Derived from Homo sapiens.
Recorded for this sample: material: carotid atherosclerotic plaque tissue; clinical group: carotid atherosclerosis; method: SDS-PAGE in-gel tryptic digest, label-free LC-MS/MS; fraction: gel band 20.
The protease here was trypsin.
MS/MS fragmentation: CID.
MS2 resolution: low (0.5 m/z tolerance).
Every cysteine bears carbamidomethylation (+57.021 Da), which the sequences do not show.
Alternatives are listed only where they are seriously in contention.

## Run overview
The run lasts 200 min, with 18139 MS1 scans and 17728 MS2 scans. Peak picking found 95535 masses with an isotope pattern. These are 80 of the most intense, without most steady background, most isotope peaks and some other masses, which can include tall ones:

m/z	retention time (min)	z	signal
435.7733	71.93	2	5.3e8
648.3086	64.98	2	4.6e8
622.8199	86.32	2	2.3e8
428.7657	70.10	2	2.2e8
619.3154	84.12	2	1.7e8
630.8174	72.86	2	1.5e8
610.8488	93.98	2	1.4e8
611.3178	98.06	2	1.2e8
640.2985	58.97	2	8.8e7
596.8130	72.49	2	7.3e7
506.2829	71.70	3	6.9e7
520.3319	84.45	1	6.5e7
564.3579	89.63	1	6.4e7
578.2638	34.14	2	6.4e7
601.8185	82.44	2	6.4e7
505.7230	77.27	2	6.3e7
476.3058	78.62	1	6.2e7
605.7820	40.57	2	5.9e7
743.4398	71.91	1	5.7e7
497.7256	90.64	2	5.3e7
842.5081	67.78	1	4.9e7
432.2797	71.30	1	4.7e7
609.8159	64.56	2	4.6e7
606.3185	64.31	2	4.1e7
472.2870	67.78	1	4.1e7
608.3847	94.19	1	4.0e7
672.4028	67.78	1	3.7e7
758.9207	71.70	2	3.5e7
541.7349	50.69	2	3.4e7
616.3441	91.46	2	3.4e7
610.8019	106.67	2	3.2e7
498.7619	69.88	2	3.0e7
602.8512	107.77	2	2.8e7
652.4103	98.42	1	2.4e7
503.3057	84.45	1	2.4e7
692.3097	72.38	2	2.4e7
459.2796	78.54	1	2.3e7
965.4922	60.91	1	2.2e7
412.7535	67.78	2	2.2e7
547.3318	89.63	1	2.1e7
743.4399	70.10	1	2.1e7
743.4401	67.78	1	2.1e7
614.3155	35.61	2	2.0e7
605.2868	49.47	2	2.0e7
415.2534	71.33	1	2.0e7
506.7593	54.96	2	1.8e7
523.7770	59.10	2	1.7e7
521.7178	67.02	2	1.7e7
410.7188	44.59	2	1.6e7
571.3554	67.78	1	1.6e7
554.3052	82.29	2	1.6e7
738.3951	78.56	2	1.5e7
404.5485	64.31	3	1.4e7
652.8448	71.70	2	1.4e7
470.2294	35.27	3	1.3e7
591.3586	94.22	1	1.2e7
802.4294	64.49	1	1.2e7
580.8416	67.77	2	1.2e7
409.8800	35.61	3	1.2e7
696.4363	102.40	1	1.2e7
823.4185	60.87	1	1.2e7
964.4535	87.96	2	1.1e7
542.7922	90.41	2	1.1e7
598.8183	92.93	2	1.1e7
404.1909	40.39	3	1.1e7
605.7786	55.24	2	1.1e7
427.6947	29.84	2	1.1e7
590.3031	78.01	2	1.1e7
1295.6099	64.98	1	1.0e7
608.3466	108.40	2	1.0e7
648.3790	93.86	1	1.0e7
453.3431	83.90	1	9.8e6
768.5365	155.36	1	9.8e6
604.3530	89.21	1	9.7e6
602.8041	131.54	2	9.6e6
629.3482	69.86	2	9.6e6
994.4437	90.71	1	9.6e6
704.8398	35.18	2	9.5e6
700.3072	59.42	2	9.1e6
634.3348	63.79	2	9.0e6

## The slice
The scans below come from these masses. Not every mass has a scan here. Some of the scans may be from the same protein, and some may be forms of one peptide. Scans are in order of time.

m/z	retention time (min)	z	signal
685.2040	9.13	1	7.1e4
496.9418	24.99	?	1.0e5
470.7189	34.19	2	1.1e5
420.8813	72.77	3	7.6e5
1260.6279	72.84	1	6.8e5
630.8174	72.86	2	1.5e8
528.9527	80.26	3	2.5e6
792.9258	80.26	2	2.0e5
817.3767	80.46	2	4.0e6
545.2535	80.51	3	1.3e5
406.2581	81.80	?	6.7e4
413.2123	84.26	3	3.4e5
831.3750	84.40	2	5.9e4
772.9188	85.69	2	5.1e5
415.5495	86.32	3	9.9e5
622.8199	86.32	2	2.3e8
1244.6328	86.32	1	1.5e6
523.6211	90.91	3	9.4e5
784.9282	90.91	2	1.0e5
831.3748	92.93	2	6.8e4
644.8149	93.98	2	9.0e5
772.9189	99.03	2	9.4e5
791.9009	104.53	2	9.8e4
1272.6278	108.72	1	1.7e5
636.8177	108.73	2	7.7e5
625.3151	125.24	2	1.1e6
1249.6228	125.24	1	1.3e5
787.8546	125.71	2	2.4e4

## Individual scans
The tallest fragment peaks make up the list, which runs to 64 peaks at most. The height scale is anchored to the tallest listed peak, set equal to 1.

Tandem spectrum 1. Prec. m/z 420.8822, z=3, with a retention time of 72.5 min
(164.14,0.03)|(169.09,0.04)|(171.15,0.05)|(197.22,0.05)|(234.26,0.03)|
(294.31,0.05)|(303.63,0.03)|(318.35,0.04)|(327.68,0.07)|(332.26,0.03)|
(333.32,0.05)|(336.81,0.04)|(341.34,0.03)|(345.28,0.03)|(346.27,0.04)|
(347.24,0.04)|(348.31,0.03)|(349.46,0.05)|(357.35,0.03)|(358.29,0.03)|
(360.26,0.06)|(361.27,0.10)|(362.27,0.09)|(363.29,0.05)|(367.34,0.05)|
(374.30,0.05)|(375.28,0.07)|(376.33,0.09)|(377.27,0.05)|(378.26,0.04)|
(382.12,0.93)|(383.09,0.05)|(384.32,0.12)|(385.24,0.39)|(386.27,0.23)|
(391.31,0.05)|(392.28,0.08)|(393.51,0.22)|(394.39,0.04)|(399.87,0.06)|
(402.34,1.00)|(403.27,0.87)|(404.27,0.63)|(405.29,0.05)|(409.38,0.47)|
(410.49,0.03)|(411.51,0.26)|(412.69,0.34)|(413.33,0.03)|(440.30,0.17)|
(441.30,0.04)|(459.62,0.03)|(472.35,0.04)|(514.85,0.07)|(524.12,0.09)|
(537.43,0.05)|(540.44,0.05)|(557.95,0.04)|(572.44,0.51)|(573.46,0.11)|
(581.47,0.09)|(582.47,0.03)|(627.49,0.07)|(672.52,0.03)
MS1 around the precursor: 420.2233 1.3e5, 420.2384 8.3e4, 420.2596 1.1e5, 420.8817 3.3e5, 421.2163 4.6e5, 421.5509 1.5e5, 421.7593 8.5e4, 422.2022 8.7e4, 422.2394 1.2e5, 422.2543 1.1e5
Peaks accounted for: 294.31 is y2, 361.27 is b7++, 376.33 is y3-NH3, 393.51 is y3, 394.39 is y3 13C, 411.51 is y7++, 440.30 is b4, 441.30 is b4 13C, 524.12 is y9-H2O++, 537.43 is b5, 540.44 is y4, 581.47 is y10++, 627.49 is y5
Sequence: VPENPPSM(ox)VFK (almost certain, 99%)

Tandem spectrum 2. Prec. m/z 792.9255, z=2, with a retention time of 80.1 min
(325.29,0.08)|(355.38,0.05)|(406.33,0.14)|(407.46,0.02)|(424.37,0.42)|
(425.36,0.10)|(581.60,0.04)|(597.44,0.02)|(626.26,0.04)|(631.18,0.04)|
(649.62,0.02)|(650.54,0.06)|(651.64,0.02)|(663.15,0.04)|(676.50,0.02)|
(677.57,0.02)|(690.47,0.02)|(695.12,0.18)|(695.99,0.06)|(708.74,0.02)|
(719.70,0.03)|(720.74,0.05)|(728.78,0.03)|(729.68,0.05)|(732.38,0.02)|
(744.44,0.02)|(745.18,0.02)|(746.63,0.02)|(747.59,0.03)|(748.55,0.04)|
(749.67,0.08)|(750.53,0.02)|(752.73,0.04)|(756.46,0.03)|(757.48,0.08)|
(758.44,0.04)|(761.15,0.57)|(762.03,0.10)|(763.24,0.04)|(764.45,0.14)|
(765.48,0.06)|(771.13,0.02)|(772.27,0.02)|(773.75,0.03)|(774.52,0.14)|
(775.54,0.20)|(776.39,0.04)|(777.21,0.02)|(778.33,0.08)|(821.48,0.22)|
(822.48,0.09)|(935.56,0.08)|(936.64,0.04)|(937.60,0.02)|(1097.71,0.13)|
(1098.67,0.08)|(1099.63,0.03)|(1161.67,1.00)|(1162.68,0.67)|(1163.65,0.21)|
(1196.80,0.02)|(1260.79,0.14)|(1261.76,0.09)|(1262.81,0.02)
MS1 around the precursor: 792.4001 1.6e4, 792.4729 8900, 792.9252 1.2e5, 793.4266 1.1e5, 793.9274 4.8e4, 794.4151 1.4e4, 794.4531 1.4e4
Peaks accounted for: 325.29 is b3, 406.33 is b4-H2O, 424.37 is b4, 425.36 is b4 13C, 581.60 is y10++, 650.54 is b6, 651.64 is b6 13C, 695.12 is y12++, 746.63 is b7-H2O, 747.59 is b7-NH3, 764.45 is b7, 765.48 is b7 13C, 821.48 is y7, 822.48 is y7 13C, 935.56 is y8, 936.64 is y8 13C, 1161.67 is y10, 1162.68 is y10 13C, 1260.79 is y11, 1261.76 is y11 13C
Sequence: PVKVPENPPSM(ox)VFK (highly likely, 90%); PVKVPENP(ox)PSMVFK (less likely, 10%)
The peaks do not settle the modification site.

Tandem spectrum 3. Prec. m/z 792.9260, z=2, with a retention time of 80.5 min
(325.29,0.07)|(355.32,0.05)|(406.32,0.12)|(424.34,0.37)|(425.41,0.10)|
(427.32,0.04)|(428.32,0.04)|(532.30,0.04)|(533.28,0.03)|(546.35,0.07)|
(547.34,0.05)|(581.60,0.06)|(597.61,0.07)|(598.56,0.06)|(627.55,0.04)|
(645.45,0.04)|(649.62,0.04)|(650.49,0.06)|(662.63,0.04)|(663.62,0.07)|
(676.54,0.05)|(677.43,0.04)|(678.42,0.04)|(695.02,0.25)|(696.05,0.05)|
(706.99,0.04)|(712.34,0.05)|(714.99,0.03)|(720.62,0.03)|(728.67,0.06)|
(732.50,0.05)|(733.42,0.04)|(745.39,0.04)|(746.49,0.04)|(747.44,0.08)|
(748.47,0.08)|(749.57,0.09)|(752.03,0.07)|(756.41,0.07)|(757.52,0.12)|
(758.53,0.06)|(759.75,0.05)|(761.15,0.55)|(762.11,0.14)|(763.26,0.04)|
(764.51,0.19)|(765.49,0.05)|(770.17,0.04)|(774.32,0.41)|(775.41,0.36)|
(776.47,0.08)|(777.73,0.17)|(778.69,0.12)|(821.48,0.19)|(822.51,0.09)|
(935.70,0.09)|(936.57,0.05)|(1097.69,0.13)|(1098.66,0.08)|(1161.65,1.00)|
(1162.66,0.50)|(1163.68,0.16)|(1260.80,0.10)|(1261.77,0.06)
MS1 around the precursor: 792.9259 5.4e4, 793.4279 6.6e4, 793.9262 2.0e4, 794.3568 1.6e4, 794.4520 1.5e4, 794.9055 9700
The same precursor as scan 2 and at about the same time. The peaks in common include that scan's b4, b6, b7, y7, y8, y10, y11 and y12++.
Peaks accounted for: 325.29 is b3, 406.32 is b4-H2O, 424.34 is b4, 425.41 is b4 13C, 650.49 is b6, 695.02 is y12++, 746.49 is b7-H2O, 747.44 is b7-NH3, 764.51 is b7, 765.49 is b7 13C, 821.48 is y7, 822.51 is y7 13C, 935.70 is y8, 936.57 is y8 13C, 1161.65 is y10, 1162.66 is y10 13C, 1260.80 is y11, 1261.77 is y11 13C
Sequence: PVKVPENPPSM(ox)VFK (almost certain, 98%)

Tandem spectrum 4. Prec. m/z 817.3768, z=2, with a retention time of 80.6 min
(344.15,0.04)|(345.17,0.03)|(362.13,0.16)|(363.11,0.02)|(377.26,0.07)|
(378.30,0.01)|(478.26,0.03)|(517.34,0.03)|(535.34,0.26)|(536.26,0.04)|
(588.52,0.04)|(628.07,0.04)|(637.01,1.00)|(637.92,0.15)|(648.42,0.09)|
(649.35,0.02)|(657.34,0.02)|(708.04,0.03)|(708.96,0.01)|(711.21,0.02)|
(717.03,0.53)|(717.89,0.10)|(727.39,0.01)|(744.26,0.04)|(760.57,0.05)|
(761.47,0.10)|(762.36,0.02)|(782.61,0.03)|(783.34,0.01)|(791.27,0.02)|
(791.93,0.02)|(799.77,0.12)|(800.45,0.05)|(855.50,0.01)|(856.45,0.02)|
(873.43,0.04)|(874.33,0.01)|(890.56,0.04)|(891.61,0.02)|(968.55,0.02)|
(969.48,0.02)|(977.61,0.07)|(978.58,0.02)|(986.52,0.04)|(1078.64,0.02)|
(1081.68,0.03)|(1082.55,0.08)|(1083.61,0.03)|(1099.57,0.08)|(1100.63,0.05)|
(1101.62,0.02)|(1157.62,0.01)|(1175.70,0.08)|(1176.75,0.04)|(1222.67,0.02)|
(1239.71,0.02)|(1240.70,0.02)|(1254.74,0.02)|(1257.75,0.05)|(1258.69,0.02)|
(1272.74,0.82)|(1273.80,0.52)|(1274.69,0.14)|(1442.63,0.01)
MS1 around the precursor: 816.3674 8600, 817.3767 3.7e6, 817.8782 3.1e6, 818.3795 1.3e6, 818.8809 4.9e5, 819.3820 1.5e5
Peaks accounted for: 344.15 is b3-H2O, 362.13 is b3, 363.11 is b3 13C, 377.26 is y3, 378.30 is y3 13C, 478.26 is y4, 517.34 is y5-H2O, 535.34 is y5, 536.26 is y5 13C, 588.52 is y11++, 637.01 is y12++, 648.42 is y6, 649.35 is y6 13C, 657.34 is b6, 717.03 is y13++, 727.39 is b7-NH3, 744.26 is b7, 760.57 is y14++, 761.47 is y7, 762.36 is y7 13C, 856.45 is b8-NH3, 873.43 is b8, 874.33 is b8 13C, 890.56 is y8, 891.61 is y8 13C, 969.48 is b9-NH3, 977.61 is y9, 978.58 is y9 13C, 986.52 is b9, 1081.68 is b10-H2O, 1082.55 is b10-NH3, 1083.61 is b10-NH3 13C, 1099.57 is b10, 1100.63 is b10 13C, 1157.62 is y11-H2O, 1175.70 is y11, 1176.75 is y11 13C, 1239.71 is b12-H2O, 1240.70 is b12-NH3, 1254.74 is y12-H2O, 1257.75 is b12, 1258.69 is b12 13C, 1272.74 is y12, 1273.80 is y12 13C
Sequence: NSCPPTSELLGTSDR (almost certain, 99%)

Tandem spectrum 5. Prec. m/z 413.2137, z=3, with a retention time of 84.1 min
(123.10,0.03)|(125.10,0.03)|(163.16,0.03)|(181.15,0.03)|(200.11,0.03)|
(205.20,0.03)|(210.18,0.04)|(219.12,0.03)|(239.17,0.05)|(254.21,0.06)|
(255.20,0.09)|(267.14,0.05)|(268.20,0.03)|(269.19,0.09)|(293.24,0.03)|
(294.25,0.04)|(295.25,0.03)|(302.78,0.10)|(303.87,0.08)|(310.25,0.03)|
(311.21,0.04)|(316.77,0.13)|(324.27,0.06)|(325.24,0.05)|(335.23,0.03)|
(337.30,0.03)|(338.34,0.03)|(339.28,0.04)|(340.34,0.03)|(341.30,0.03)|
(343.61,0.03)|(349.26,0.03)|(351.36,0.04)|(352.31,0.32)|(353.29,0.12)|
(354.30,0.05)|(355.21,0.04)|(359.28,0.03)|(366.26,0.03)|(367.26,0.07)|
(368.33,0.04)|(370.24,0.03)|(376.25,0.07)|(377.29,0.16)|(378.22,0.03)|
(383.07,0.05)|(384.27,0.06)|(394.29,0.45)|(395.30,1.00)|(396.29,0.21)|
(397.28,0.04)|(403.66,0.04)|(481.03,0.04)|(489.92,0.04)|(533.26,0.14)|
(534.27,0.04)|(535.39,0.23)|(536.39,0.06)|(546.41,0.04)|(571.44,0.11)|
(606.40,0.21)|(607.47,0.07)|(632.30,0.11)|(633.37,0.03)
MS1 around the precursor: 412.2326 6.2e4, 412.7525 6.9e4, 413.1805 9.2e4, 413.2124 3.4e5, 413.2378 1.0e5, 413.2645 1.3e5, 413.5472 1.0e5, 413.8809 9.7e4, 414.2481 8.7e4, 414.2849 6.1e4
Peaks accounted for: 316.77 is b5++, 352.31 is b6++, 377.29 is a3, 533.26 is b4, 534.27 is b4 13C, 535.39 is y4, 536.39 is y4 13C, 606.40 is y5, 607.47 is y5 13C, 632.30 is b5, 633.37 is b5 13C
Sequence: QM(ox)EQVAQFLK (more likely than not, 80%)

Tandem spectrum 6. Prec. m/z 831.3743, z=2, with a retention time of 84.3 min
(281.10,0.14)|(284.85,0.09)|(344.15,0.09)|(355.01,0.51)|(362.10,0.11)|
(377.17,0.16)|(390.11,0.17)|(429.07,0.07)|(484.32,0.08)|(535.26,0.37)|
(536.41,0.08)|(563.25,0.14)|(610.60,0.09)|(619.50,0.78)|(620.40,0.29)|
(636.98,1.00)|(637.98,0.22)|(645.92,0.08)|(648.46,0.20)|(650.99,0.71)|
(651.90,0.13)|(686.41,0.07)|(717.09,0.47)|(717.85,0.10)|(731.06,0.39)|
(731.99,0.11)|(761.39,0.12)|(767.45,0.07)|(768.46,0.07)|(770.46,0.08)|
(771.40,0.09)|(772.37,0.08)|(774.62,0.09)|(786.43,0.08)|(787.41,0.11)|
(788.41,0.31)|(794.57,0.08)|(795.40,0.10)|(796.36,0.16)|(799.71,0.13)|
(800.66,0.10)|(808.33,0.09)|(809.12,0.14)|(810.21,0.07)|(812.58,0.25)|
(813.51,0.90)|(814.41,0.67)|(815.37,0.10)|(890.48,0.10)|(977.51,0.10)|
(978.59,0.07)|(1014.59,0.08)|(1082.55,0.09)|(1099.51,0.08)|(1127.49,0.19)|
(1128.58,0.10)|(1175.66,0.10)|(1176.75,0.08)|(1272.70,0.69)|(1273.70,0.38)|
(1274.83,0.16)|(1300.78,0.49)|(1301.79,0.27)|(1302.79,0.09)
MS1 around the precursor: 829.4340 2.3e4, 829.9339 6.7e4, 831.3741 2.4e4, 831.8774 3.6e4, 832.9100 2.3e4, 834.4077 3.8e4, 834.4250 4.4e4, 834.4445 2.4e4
Peaks accounted for: 362.10 is a3, 377.17 is y3, 390.11 is b3, 535.26 is y5, 536.41 is y5 13C, 636.98 is y12++, 648.46 is y6, 717.09 is y13++, 761.39 is y7, 890.48 is y8, 977.51 is y9, 978.59 is y9 13C, 1099.51 is a10, 1127.49 is b10, 1128.58 is b10 13C, 1175.66 is y11, 1176.75 is y11 13C, 1272.70 is y12, 1273.70 is y12 13C
Sequence: (fo)-NSCPPTSELLGTSDR (about even, 40%); NS(fo)CPPTSELLGTSDR (less likely, 30%); NSCPPT(fo)SELLGTSDR (less likely, 5%)
The peaks do not settle the modification site.

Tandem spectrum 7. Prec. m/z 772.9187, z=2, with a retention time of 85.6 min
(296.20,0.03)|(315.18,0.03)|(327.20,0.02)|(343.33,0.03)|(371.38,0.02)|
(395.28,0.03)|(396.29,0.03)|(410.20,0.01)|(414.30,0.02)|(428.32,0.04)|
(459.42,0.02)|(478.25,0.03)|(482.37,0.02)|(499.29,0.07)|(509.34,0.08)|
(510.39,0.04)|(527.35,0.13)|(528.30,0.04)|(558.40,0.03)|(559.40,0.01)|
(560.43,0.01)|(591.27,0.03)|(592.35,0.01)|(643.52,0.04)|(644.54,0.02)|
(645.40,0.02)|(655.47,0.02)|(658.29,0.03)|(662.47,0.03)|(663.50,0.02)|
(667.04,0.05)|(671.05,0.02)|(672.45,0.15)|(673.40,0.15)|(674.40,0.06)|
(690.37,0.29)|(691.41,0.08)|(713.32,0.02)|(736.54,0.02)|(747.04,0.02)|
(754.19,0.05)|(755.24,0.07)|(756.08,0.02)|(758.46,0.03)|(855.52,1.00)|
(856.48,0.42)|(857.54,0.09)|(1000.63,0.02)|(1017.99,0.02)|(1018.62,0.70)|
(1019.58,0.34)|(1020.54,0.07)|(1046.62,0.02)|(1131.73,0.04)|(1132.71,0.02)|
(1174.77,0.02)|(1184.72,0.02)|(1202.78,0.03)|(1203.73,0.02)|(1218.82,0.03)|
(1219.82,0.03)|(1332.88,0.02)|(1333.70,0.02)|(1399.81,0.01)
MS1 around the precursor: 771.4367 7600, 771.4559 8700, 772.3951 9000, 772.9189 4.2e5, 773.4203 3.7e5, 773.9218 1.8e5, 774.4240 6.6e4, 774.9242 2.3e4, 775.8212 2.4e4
Peaks accounted for: 327.20 is b3, 343.33 is y3, 414.30 is b4, 428.32 is y8++, 509.34 is b5-H2O, 527.35 is b5, 528.30 is b5 13C, 643.52 is y6, 644.54 is y6 13C, 662.47 is a6, 667.04 is y12++, 672.45 is b6-H2O, 690.37 is b6, 691.41 is b6 13C, 758.46 is y7, 855.52 is y8, 856.48 is y8 13C, 1000.63 is y9-H2O, 1018.62 is y9, 1019.58 is y9 13C, 1046.62 is b10, 1131.73 is y10, 1132.71 is y10 13C, 1174.77 is a11, 1202.78 is b11, 1203.73 is b11 13C, 1218.82 is y11, 1219.82 is y11 13C
Sequence: LVNSLYPDGSK(fo)PVK (highly likely, 85%)

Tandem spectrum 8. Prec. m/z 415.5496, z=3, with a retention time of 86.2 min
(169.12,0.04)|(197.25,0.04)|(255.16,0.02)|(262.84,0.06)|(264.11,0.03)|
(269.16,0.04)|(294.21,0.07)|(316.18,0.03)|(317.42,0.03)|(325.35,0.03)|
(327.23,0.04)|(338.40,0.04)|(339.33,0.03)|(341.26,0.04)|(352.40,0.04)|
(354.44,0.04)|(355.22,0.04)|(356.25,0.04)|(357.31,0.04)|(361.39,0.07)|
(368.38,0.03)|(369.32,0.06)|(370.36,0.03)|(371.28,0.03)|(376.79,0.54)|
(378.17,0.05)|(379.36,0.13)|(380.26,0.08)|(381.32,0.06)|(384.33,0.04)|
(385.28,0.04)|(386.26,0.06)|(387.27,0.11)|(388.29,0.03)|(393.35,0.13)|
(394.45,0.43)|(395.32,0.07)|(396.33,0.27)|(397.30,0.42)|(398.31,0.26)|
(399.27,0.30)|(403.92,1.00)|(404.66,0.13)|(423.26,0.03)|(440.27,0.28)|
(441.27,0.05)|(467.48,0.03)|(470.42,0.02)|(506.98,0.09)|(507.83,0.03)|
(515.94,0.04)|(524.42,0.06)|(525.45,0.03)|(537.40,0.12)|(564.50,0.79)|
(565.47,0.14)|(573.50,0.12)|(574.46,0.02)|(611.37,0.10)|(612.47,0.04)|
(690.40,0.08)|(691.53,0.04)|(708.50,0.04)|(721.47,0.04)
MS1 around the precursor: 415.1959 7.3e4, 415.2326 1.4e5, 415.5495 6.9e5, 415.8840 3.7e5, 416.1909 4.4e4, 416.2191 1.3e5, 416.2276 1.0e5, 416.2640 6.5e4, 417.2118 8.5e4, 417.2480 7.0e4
Against scan 1, this peptide measures about 16.00 Da lighter. The peaks in common include that scan's b4, b5, y2 and y3. Moved by the same mass, divided by the ion's charge: scan 1's y4 to 524.42, y5 to 611.37, y10++ to 573.50.
Peaks accounted for: 294.21 is y2, 393.35 is y3, 394.45 is y7-H2O++, 423.26 is b4-NH3, 440.27 is b4, 441.27 is b4 13C, 524.42 is y4, 525.45 is y4 13C, 537.40 is b5, 564.50 is y10-H2O++, 573.50 is y10++, 611.37 is y5, 612.47 is y5 13C, 708.50 is y6, 721.47 is b7
Sequence: VPENPPSMVFK (almost certain, 99%)

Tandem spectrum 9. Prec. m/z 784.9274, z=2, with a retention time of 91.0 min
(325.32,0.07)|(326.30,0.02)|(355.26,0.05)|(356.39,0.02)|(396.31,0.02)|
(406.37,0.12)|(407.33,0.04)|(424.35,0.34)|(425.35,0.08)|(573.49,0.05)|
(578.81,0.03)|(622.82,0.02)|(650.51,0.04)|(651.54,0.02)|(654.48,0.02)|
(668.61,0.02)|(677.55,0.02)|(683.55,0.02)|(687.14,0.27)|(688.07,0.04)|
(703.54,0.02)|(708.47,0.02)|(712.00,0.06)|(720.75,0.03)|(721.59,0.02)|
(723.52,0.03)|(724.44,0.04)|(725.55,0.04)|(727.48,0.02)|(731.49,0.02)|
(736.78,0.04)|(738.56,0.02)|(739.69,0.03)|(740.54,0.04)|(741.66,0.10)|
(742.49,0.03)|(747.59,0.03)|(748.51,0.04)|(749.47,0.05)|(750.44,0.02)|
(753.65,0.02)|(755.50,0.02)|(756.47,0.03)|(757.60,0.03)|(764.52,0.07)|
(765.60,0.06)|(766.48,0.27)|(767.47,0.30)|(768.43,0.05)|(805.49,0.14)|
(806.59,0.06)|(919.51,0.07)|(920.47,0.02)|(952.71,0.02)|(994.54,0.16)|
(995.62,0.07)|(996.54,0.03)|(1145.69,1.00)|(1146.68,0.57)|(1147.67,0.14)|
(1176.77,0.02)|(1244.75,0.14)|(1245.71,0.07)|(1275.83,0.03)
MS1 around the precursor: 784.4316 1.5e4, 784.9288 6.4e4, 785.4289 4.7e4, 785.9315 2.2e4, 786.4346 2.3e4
Compared with scan 2, the neutral mass is about 16.00 Da lighter. Shared peaks include that scan's b3, b4, b6 and b7. Moved by the same mass, divided by the ion's charge: scan 2's y7 to 805.49, y8 to 919.51, y10 to 1145.69, y10++ to 573.49, y11 to 1244.75.
Peaks accounted for: 325.32 is b3, 396.31 is a4, 406.37 is b4-H2O, 424.35 is b4, 425.35 is b4 13C, 573.49 is y10++, 650.51 is b6, 687.14 is y12++, 708.47 is y6, 764.52 is b7, 805.49 is y7, 806.59 is y7 13C, 919.51 is y8, 920.47 is y8 13C, 1145.69 is y10, 1146.68 is y10 13C, 1176.77 is b11, 1244.75 is y11, 1245.71 is y11 13C, 1275.83 is b12
Sequence: PVKVPENPPSMVFK (almost certain, 99%)

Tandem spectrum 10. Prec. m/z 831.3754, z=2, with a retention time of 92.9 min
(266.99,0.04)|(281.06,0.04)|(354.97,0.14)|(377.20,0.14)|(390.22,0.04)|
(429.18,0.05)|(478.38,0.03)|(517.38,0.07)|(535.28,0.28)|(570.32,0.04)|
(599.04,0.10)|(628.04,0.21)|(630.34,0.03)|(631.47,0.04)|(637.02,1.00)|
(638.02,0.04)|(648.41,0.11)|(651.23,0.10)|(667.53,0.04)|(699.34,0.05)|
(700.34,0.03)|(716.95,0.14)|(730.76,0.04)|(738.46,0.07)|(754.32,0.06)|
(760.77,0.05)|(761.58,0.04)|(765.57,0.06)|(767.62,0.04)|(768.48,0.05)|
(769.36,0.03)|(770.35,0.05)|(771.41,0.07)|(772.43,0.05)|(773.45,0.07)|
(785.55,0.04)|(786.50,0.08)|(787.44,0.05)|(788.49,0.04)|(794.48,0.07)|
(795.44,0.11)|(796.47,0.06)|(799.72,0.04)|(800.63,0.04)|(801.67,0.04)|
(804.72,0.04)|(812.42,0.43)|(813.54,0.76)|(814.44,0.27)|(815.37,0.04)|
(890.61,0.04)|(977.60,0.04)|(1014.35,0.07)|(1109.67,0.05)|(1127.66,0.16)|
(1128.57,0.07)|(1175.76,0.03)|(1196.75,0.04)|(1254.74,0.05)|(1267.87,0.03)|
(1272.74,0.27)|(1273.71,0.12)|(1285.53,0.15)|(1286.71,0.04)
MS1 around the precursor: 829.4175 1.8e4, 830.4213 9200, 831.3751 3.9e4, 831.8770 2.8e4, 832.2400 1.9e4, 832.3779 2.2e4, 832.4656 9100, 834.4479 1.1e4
Against scan 4, this peptide measures about 28.00 Da heavier. The peaks in common include scan 4's y5, y6, y8, y9, y11, y12, y12++ and y13++. Moved by the same mass: scan 4's b3 to 390.22, b9 to 1014.35, b10 to 1127.66, b12 to 1285.53.
Peaks accounted for: 377.20 is y3, 390.22 is b3, 478.38 is y4, 535.28 is y5, 628.04 is y12-H2O++, 630.34 is y6-H2O, 637.02 is y12++, 648.41 is y6, 716.95 is y13++, 754.32 is b7-H2O, 890.61 is y8, 977.60 is y9, 1014.35 is b9, 1127.66 is b10, 1128.57 is b10 13C, 1175.76 is y11, 1254.74 is y12-H2O, 1272.74 is y12, 1273.71 is y12 13C, 1285.53 is b12, 1286.71 is b12 13C
Sequence: (fo)-NSCPPTSELLGTSDR (highly likely, 85%)

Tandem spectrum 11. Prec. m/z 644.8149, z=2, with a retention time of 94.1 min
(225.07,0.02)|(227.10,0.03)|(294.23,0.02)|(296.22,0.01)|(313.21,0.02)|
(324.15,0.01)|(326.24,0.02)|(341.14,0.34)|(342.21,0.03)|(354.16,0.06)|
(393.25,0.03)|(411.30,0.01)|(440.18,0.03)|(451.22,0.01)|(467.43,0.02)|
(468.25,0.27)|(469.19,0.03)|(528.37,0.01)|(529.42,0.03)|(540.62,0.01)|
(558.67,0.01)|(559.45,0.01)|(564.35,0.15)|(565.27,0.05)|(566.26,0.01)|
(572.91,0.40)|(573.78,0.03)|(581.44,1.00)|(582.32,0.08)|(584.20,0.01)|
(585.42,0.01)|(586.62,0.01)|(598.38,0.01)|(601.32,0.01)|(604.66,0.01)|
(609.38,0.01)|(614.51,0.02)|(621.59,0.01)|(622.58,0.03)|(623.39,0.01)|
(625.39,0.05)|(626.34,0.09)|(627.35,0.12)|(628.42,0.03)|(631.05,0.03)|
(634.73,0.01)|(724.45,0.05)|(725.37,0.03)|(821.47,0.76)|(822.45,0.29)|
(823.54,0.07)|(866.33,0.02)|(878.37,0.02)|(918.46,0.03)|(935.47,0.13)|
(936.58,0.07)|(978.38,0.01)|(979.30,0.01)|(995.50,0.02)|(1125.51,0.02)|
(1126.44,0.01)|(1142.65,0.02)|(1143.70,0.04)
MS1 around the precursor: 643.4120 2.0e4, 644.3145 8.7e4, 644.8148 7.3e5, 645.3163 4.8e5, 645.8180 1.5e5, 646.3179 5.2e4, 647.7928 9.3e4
Relative to scan 1, this peptide measures about 27.99 Da heavier. Shared peaks include that scan's y2, y3, y5 and y10++. Moved by the same mass: scan 1's b4 to 468.25, b5 to 565.27.
Peaks accounted for: 294.23 is y2, 354.16 is b3, 393.25 is y3, 440.18 is a4, 468.25 is b4, 469.19 is b4 13C, 565.27 is b5, 566.26 is b5 13C, 581.44 is y10++, 627.35 is y5, 628.42 is y5 13C, 724.45 is y6, 725.37 is y6 13C, 821.47 is y7, 822.45 is y7 13C, 918.46 is y8-NH3, 935.47 is y8, 936.58 is y8 13C, 1142.65 is b10, 1143.70 is y10-H2O
Sequence: (fo)-VPENPPSM(ox)VFK (highly likely, 90%)

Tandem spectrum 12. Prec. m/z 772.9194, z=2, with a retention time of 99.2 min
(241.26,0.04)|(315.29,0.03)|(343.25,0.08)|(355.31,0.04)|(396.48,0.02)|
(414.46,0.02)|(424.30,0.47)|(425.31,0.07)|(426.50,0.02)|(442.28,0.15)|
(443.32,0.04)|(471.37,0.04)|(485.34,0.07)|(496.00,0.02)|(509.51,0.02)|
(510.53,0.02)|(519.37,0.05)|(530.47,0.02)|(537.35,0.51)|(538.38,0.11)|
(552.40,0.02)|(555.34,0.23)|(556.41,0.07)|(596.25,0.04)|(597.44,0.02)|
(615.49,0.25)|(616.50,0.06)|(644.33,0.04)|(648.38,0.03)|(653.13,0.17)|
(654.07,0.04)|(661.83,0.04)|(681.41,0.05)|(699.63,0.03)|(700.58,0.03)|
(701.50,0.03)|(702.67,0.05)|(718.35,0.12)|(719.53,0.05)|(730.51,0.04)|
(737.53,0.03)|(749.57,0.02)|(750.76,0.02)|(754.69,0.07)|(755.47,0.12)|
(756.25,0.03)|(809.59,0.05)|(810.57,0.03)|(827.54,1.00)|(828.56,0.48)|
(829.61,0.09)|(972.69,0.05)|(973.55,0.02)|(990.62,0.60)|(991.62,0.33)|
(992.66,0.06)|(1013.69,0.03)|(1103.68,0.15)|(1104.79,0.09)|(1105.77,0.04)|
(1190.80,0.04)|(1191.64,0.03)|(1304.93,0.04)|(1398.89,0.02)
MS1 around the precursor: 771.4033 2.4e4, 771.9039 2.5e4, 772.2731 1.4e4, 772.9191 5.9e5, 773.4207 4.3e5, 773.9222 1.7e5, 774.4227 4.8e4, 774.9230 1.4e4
Peaks accounted for: 241.26 is b2, 343.25 is y3, 355.31 is b3, 424.30 is b4-H2O, 442.28 is b4, 443.32 is b4 13C, 471.37 is y4, 537.35 is b5-H2O, 552.40 is y10++, 555.34 is b5, 556.41 is b5 13C, 615.49 is y6, 616.50 is y6 13C, 653.13 is y12++, 718.35 is b6, 719.53 is b6 13C, 730.51 is y7, 809.59 is y8-H2O, 827.54 is y8, 828.56 is y8 13C, 990.62 is y9, 991.62 is y9 13C, 1103.68 is y10, 1104.79 is y10 13C, 1190.80 is y11, 1191.64 is y11 13C, 1398.89 is b13
Sequence: (fo)-LVNSLYPDGSKPVK (highly likely, 90%)

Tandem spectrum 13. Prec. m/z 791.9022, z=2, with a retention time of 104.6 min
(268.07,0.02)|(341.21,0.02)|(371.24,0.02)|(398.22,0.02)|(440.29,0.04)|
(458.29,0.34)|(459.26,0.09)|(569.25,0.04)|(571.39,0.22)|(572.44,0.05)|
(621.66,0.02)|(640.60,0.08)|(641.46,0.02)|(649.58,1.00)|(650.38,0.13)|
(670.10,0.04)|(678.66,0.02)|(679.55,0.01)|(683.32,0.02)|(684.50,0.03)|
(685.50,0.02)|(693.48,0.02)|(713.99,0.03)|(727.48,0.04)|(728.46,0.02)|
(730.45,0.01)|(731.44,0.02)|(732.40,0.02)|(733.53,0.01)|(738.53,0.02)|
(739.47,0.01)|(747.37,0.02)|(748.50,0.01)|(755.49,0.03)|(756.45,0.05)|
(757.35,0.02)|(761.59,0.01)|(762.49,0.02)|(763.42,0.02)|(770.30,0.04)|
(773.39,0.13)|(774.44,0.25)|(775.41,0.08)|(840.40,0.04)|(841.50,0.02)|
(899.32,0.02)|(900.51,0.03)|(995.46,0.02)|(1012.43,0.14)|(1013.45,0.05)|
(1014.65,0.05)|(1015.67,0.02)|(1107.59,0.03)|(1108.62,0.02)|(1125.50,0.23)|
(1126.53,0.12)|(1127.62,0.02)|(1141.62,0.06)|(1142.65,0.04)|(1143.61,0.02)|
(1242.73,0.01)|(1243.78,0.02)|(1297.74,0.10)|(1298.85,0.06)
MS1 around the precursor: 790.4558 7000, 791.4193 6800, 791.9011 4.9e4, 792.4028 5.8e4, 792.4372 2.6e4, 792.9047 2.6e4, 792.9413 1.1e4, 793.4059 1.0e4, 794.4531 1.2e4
Peaks accounted for: 268.07 is b2-H2O, 458.29 is y4, 459.26 is y4 13C, 569.25 is b5, 571.39 is y5, 649.58 is y12++, 684.50 is y6, 685.50 is y6 13C, 713.99 is y13++, 770.30 is b7, 899.32 is b8, 900.51 is y8, 995.46 is b9-NH3, 1012.43 is b9, 1013.45 is b9 13C, 1014.65 is y9, 1015.67 is y9 13C, 1107.59 is b10-H2O, 1125.50 is b10, 1126.53 is b10 13C, 1297.74 is y12, 1298.85 is y12 13C
Sequence: (fo)-QEPGENSEILPTLK (highly likely, 90%)

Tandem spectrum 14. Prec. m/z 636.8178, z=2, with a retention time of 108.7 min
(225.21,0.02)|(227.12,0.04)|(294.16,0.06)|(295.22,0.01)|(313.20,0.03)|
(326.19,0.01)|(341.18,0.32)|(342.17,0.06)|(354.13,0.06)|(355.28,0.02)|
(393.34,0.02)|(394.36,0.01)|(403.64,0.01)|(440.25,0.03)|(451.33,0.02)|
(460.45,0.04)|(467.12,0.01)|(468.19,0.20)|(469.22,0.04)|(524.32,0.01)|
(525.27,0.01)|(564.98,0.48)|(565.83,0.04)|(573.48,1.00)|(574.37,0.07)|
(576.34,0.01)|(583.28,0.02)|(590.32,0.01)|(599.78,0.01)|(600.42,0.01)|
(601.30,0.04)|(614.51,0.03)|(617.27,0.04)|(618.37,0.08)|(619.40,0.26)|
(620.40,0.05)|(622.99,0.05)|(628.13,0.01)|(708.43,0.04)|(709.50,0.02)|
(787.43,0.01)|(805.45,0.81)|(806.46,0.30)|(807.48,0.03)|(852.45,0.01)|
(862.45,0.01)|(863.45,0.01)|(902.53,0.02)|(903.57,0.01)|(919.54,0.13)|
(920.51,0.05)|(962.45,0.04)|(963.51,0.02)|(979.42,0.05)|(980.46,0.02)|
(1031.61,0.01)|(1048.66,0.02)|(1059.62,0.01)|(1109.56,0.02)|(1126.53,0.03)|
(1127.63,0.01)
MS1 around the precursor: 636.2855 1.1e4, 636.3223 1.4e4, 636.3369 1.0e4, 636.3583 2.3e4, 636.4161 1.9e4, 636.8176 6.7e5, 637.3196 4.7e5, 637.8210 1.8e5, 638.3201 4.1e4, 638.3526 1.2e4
Compared with scan 11, this peptide measures about 15.99 Da lighter. Shared peaks include that scan's b3, b4, y2 and y3. Shifted by that mass, divided by the ion's charge: scan 11's b10 to 1126.53, y6 to 708.43, y7 to 805.45, y8 to 919.54, y10++ to 573.48.
Peaks accounted for: 294.16 is y2, 354.13 is b3, 355.28 is b3 13C, 393.34 is y3, 440.25 is a4, 460.45 is y8++, 468.19 is b4, 469.22 is b4 13C, 524.32 is y4, 573.48 is y10++, 708.43 is y6, 709.50 is y6 13C, 805.45 is y7, 806.46 is y7 13C, 919.54 is y8, 920.51 is y8 13C, 962.45 is b9-NH3, 963.51 is b9-NH3 13C, 979.42 is b9, 980.46 is b9 13C, 1126.53 is b10
Sequence: (fo)-VPENPPSMVFK (highly likely, 90%)

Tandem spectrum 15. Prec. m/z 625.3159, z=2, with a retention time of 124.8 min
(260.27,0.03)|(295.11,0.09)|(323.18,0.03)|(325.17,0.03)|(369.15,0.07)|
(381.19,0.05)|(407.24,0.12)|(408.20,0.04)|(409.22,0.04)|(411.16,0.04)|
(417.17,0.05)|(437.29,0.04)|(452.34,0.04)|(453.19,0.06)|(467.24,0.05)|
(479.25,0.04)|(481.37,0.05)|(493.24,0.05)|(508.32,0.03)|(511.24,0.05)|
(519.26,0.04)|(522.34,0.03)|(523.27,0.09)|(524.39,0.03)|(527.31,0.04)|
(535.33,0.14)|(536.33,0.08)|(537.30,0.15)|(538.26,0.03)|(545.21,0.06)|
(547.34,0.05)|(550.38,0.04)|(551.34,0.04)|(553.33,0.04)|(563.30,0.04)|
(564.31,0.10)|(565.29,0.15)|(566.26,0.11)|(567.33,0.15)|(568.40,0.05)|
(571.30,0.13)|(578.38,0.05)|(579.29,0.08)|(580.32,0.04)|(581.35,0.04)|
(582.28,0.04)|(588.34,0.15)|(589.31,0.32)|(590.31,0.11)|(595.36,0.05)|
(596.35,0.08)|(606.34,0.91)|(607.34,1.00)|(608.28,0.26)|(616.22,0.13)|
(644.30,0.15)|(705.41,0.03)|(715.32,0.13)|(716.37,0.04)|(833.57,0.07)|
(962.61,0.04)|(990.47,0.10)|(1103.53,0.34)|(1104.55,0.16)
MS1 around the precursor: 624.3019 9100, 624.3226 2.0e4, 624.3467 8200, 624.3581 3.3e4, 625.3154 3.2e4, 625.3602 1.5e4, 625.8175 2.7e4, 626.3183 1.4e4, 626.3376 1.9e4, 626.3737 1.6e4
Peaks accounted for: 260.27 is y2, 407.24 is y3, 408.20 is y3 13C, 417.17 is b3, 527.31 is b4-H2O, 535.33 is y4, 545.21 is b4, 547.34 is y9++, 588.34 is y5-H2O, 589.31 is y5-NH3, 590.31 is y5-NH3 13C, 606.34 is y5, 616.22 is prec-H2O++, 644.30 is b5, 705.41 is y6, 715.32 is b6, 716.37 is b6 13C, 833.57 is y7, 962.61 is y8, 990.47 is b8, 1103.53 is b9, 1104.55 is b9 13C
Sequence: (fo)-QMEQVAQFLK (highly likely, 90%)

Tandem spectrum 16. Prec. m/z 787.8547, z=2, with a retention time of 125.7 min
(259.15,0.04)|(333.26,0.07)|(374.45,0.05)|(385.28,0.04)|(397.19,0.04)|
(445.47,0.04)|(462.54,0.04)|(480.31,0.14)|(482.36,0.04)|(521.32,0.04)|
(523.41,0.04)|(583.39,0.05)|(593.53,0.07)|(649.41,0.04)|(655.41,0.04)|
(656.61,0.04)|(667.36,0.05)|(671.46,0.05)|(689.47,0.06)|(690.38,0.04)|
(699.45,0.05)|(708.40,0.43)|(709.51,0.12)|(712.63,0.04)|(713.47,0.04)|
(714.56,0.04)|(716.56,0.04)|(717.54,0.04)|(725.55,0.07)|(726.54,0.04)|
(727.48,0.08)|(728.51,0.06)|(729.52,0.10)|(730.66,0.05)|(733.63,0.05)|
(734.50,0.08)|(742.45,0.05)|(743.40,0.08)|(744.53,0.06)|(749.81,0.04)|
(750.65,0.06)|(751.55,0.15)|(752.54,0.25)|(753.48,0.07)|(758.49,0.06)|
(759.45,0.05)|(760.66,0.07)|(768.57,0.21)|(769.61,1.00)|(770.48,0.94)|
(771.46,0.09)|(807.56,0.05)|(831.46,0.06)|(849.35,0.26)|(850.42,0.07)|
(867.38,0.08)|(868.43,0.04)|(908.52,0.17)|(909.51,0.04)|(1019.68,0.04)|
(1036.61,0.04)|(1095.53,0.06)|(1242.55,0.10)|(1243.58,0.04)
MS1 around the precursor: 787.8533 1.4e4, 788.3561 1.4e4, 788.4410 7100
Peaks accounted for: 333.26 is y3, 480.31 is y4, 521.32 is b4-H2O, 593.53 is y5, 649.41 is b5-H2O, 667.36 is b5, 708.40 is y6, 709.51 is y6 13C, 807.56 is y7, 849.35 is b7-H2O, 867.38 is b7, 868.43 is b7 13C, 908.52 is y8, 909.51 is y8 13C, 1036.61 is y9, 1095.53 is b9, 1242.55 is b10, 1243.58 is b10 13C
Sequence: (fo)-TDM(ox)FQTVDLFEGK (more likely than not, 70%); T(fo)DM(ox)FQTVDLFEGK (less likely, 15%)
The peaks do not settle the modification site.

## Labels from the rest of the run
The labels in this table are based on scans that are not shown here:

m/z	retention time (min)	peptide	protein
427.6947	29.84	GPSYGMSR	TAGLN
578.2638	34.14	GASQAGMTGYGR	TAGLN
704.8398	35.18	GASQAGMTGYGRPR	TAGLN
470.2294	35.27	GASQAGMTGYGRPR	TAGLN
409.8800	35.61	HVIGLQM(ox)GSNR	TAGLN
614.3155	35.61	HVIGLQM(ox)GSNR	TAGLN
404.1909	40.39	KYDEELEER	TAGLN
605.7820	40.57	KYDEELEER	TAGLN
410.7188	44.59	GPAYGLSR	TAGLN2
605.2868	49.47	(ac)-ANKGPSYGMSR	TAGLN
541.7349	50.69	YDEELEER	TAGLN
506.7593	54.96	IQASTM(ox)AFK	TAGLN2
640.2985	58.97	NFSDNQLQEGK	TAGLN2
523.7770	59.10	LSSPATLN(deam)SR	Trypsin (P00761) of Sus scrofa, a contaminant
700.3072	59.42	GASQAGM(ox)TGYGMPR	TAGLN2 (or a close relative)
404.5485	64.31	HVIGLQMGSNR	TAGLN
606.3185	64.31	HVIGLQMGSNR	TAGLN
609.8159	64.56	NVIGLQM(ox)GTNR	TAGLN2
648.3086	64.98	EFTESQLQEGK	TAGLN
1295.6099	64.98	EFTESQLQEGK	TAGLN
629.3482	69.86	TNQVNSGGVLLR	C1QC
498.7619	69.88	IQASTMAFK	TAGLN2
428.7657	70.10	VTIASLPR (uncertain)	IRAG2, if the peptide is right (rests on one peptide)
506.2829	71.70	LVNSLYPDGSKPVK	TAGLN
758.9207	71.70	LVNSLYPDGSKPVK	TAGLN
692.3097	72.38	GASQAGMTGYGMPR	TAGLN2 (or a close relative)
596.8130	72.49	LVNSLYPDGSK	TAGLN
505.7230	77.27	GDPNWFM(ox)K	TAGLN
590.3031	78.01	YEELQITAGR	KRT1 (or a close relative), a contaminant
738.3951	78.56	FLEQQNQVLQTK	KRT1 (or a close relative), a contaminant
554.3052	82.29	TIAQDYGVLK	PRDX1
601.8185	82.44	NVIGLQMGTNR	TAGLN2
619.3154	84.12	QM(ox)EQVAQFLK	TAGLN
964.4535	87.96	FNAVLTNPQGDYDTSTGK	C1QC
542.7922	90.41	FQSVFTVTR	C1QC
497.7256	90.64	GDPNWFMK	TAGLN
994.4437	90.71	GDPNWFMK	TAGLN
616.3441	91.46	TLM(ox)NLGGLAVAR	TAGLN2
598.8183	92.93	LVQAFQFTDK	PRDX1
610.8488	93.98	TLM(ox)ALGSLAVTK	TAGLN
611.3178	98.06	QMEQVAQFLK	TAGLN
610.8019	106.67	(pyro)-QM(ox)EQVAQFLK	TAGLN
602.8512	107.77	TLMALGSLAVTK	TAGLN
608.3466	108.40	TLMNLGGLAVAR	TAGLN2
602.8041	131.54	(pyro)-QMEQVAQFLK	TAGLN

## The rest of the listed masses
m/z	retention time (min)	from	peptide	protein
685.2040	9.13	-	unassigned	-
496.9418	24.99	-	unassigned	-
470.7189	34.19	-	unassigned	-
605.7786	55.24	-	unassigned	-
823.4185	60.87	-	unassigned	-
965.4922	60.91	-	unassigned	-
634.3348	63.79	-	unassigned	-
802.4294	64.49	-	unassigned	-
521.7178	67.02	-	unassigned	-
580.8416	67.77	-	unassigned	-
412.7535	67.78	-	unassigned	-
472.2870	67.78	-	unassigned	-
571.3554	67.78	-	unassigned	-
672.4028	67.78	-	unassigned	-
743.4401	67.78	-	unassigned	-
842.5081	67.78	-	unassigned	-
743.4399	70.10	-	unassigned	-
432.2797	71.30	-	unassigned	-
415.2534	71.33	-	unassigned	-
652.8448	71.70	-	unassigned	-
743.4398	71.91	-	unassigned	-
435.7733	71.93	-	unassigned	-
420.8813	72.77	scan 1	VPENPPSM(ox)VFK	TAGLN
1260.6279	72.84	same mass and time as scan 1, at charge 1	VPENPPSM(ox)VFK	TAGLN
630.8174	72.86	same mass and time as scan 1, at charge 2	VPENPPSM(ox)VFK	TAGLN
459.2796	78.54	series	likely an ethoxylated polymer, in a series with steps of C2H4O	-
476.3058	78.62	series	likely an ethoxylated polymer, in a series with steps of C2H4O	-
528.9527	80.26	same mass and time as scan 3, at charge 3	PVKVPENPPSM(ox)VFK	TAGLN
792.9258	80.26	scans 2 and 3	PVKVPENPPSM(ox)VFK	TAGLN
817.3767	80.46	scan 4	NSCPPTSELLGTSDR	GPX3
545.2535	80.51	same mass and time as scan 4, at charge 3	NSCPPTSELLGTSDR	GPX3
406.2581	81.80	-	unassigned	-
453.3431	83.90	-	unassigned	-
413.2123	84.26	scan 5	QM(ox)EQVAQFLK (uncertain)	TAGLN, if the peptide is right
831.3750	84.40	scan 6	(fo)-NSCPPTSELLGTSDR (only a guess)	GPX3, if the peptide is right
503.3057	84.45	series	likely an ethoxylated polymer, in a series with steps of C2H4O	-
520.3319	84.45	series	likely an ethoxylated polymer, in a series with steps of C2H4O	-
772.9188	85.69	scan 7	LVNSLYPDGSK(fo)PVK	TAGLN
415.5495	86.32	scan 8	VPENPPSMVFK	TAGLN
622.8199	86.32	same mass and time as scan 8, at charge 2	VPENPPSMVFK	TAGLN
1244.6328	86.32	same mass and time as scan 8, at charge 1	VPENPPSMVFK	TAGLN
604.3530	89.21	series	likely an ethoxylated polymer, in a series with steps of C2H4O	-
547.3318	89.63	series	likely an ethoxylated polymer, in a series with steps of C2H4O	-
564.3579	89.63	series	likely an ethoxylated polymer, in a series with steps of C2H4O	-
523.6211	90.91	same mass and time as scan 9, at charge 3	PVKVPENPPSMVFK	TAGLN
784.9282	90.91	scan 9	PVKVPENPPSMVFK	TAGLN
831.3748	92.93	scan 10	(fo)-NSCPPTSELLGTSDR	GPX3
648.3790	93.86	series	likely an ethoxylated polymer, in a series with steps of C2H4O	-
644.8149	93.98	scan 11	(fo)-VPENPPSM(ox)VFK	TAGLN
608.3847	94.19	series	likely an ethoxylated polymer, in a series with steps of C2H4O	-
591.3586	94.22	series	likely an ethoxylated polymer, in a series with steps of C2H4O	-
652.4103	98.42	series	likely an ethoxylated polymer, in a series with steps of C2H4O	-
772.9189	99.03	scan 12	(fo)-LVNSLYPDGSKPVK	TAGLN
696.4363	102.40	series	likely an ethoxylated polymer, in a series with steps of C2H4O	-
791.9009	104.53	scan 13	(fo)-QEPGENSEILPTLK	GPX3
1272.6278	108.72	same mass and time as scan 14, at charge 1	(fo)-VPENPPSMVFK	TAGLN
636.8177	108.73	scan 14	(fo)-VPENPPSMVFK	TAGLN
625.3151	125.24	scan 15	(fo)-QMEQVAQFLK	TAGLN
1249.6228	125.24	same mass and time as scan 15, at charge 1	(fo)-QMEQVAQFLK	TAGLN
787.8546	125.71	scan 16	(fo)-TDM(ox)FQTVDLFEGK (site uncertain)	TAGLN
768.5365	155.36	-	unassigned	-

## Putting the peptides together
- Scans 1, 2, 3, 7, 8, 9, 11, 12, 14, 15 and 16: 5 peptides of Transgelin (TAGLN, Q01995). These scans cover residues 65-99 and 109-121 of its 201 residues. Scan 5 may belong here too.
- Scans 4, 10 and 13: 2 peptides of Glutathione peroxidase 3 (GPX3, P22352). These scans cover residues 107-120 and 154-168 of its 226 residues. Scan 6 may belong here too.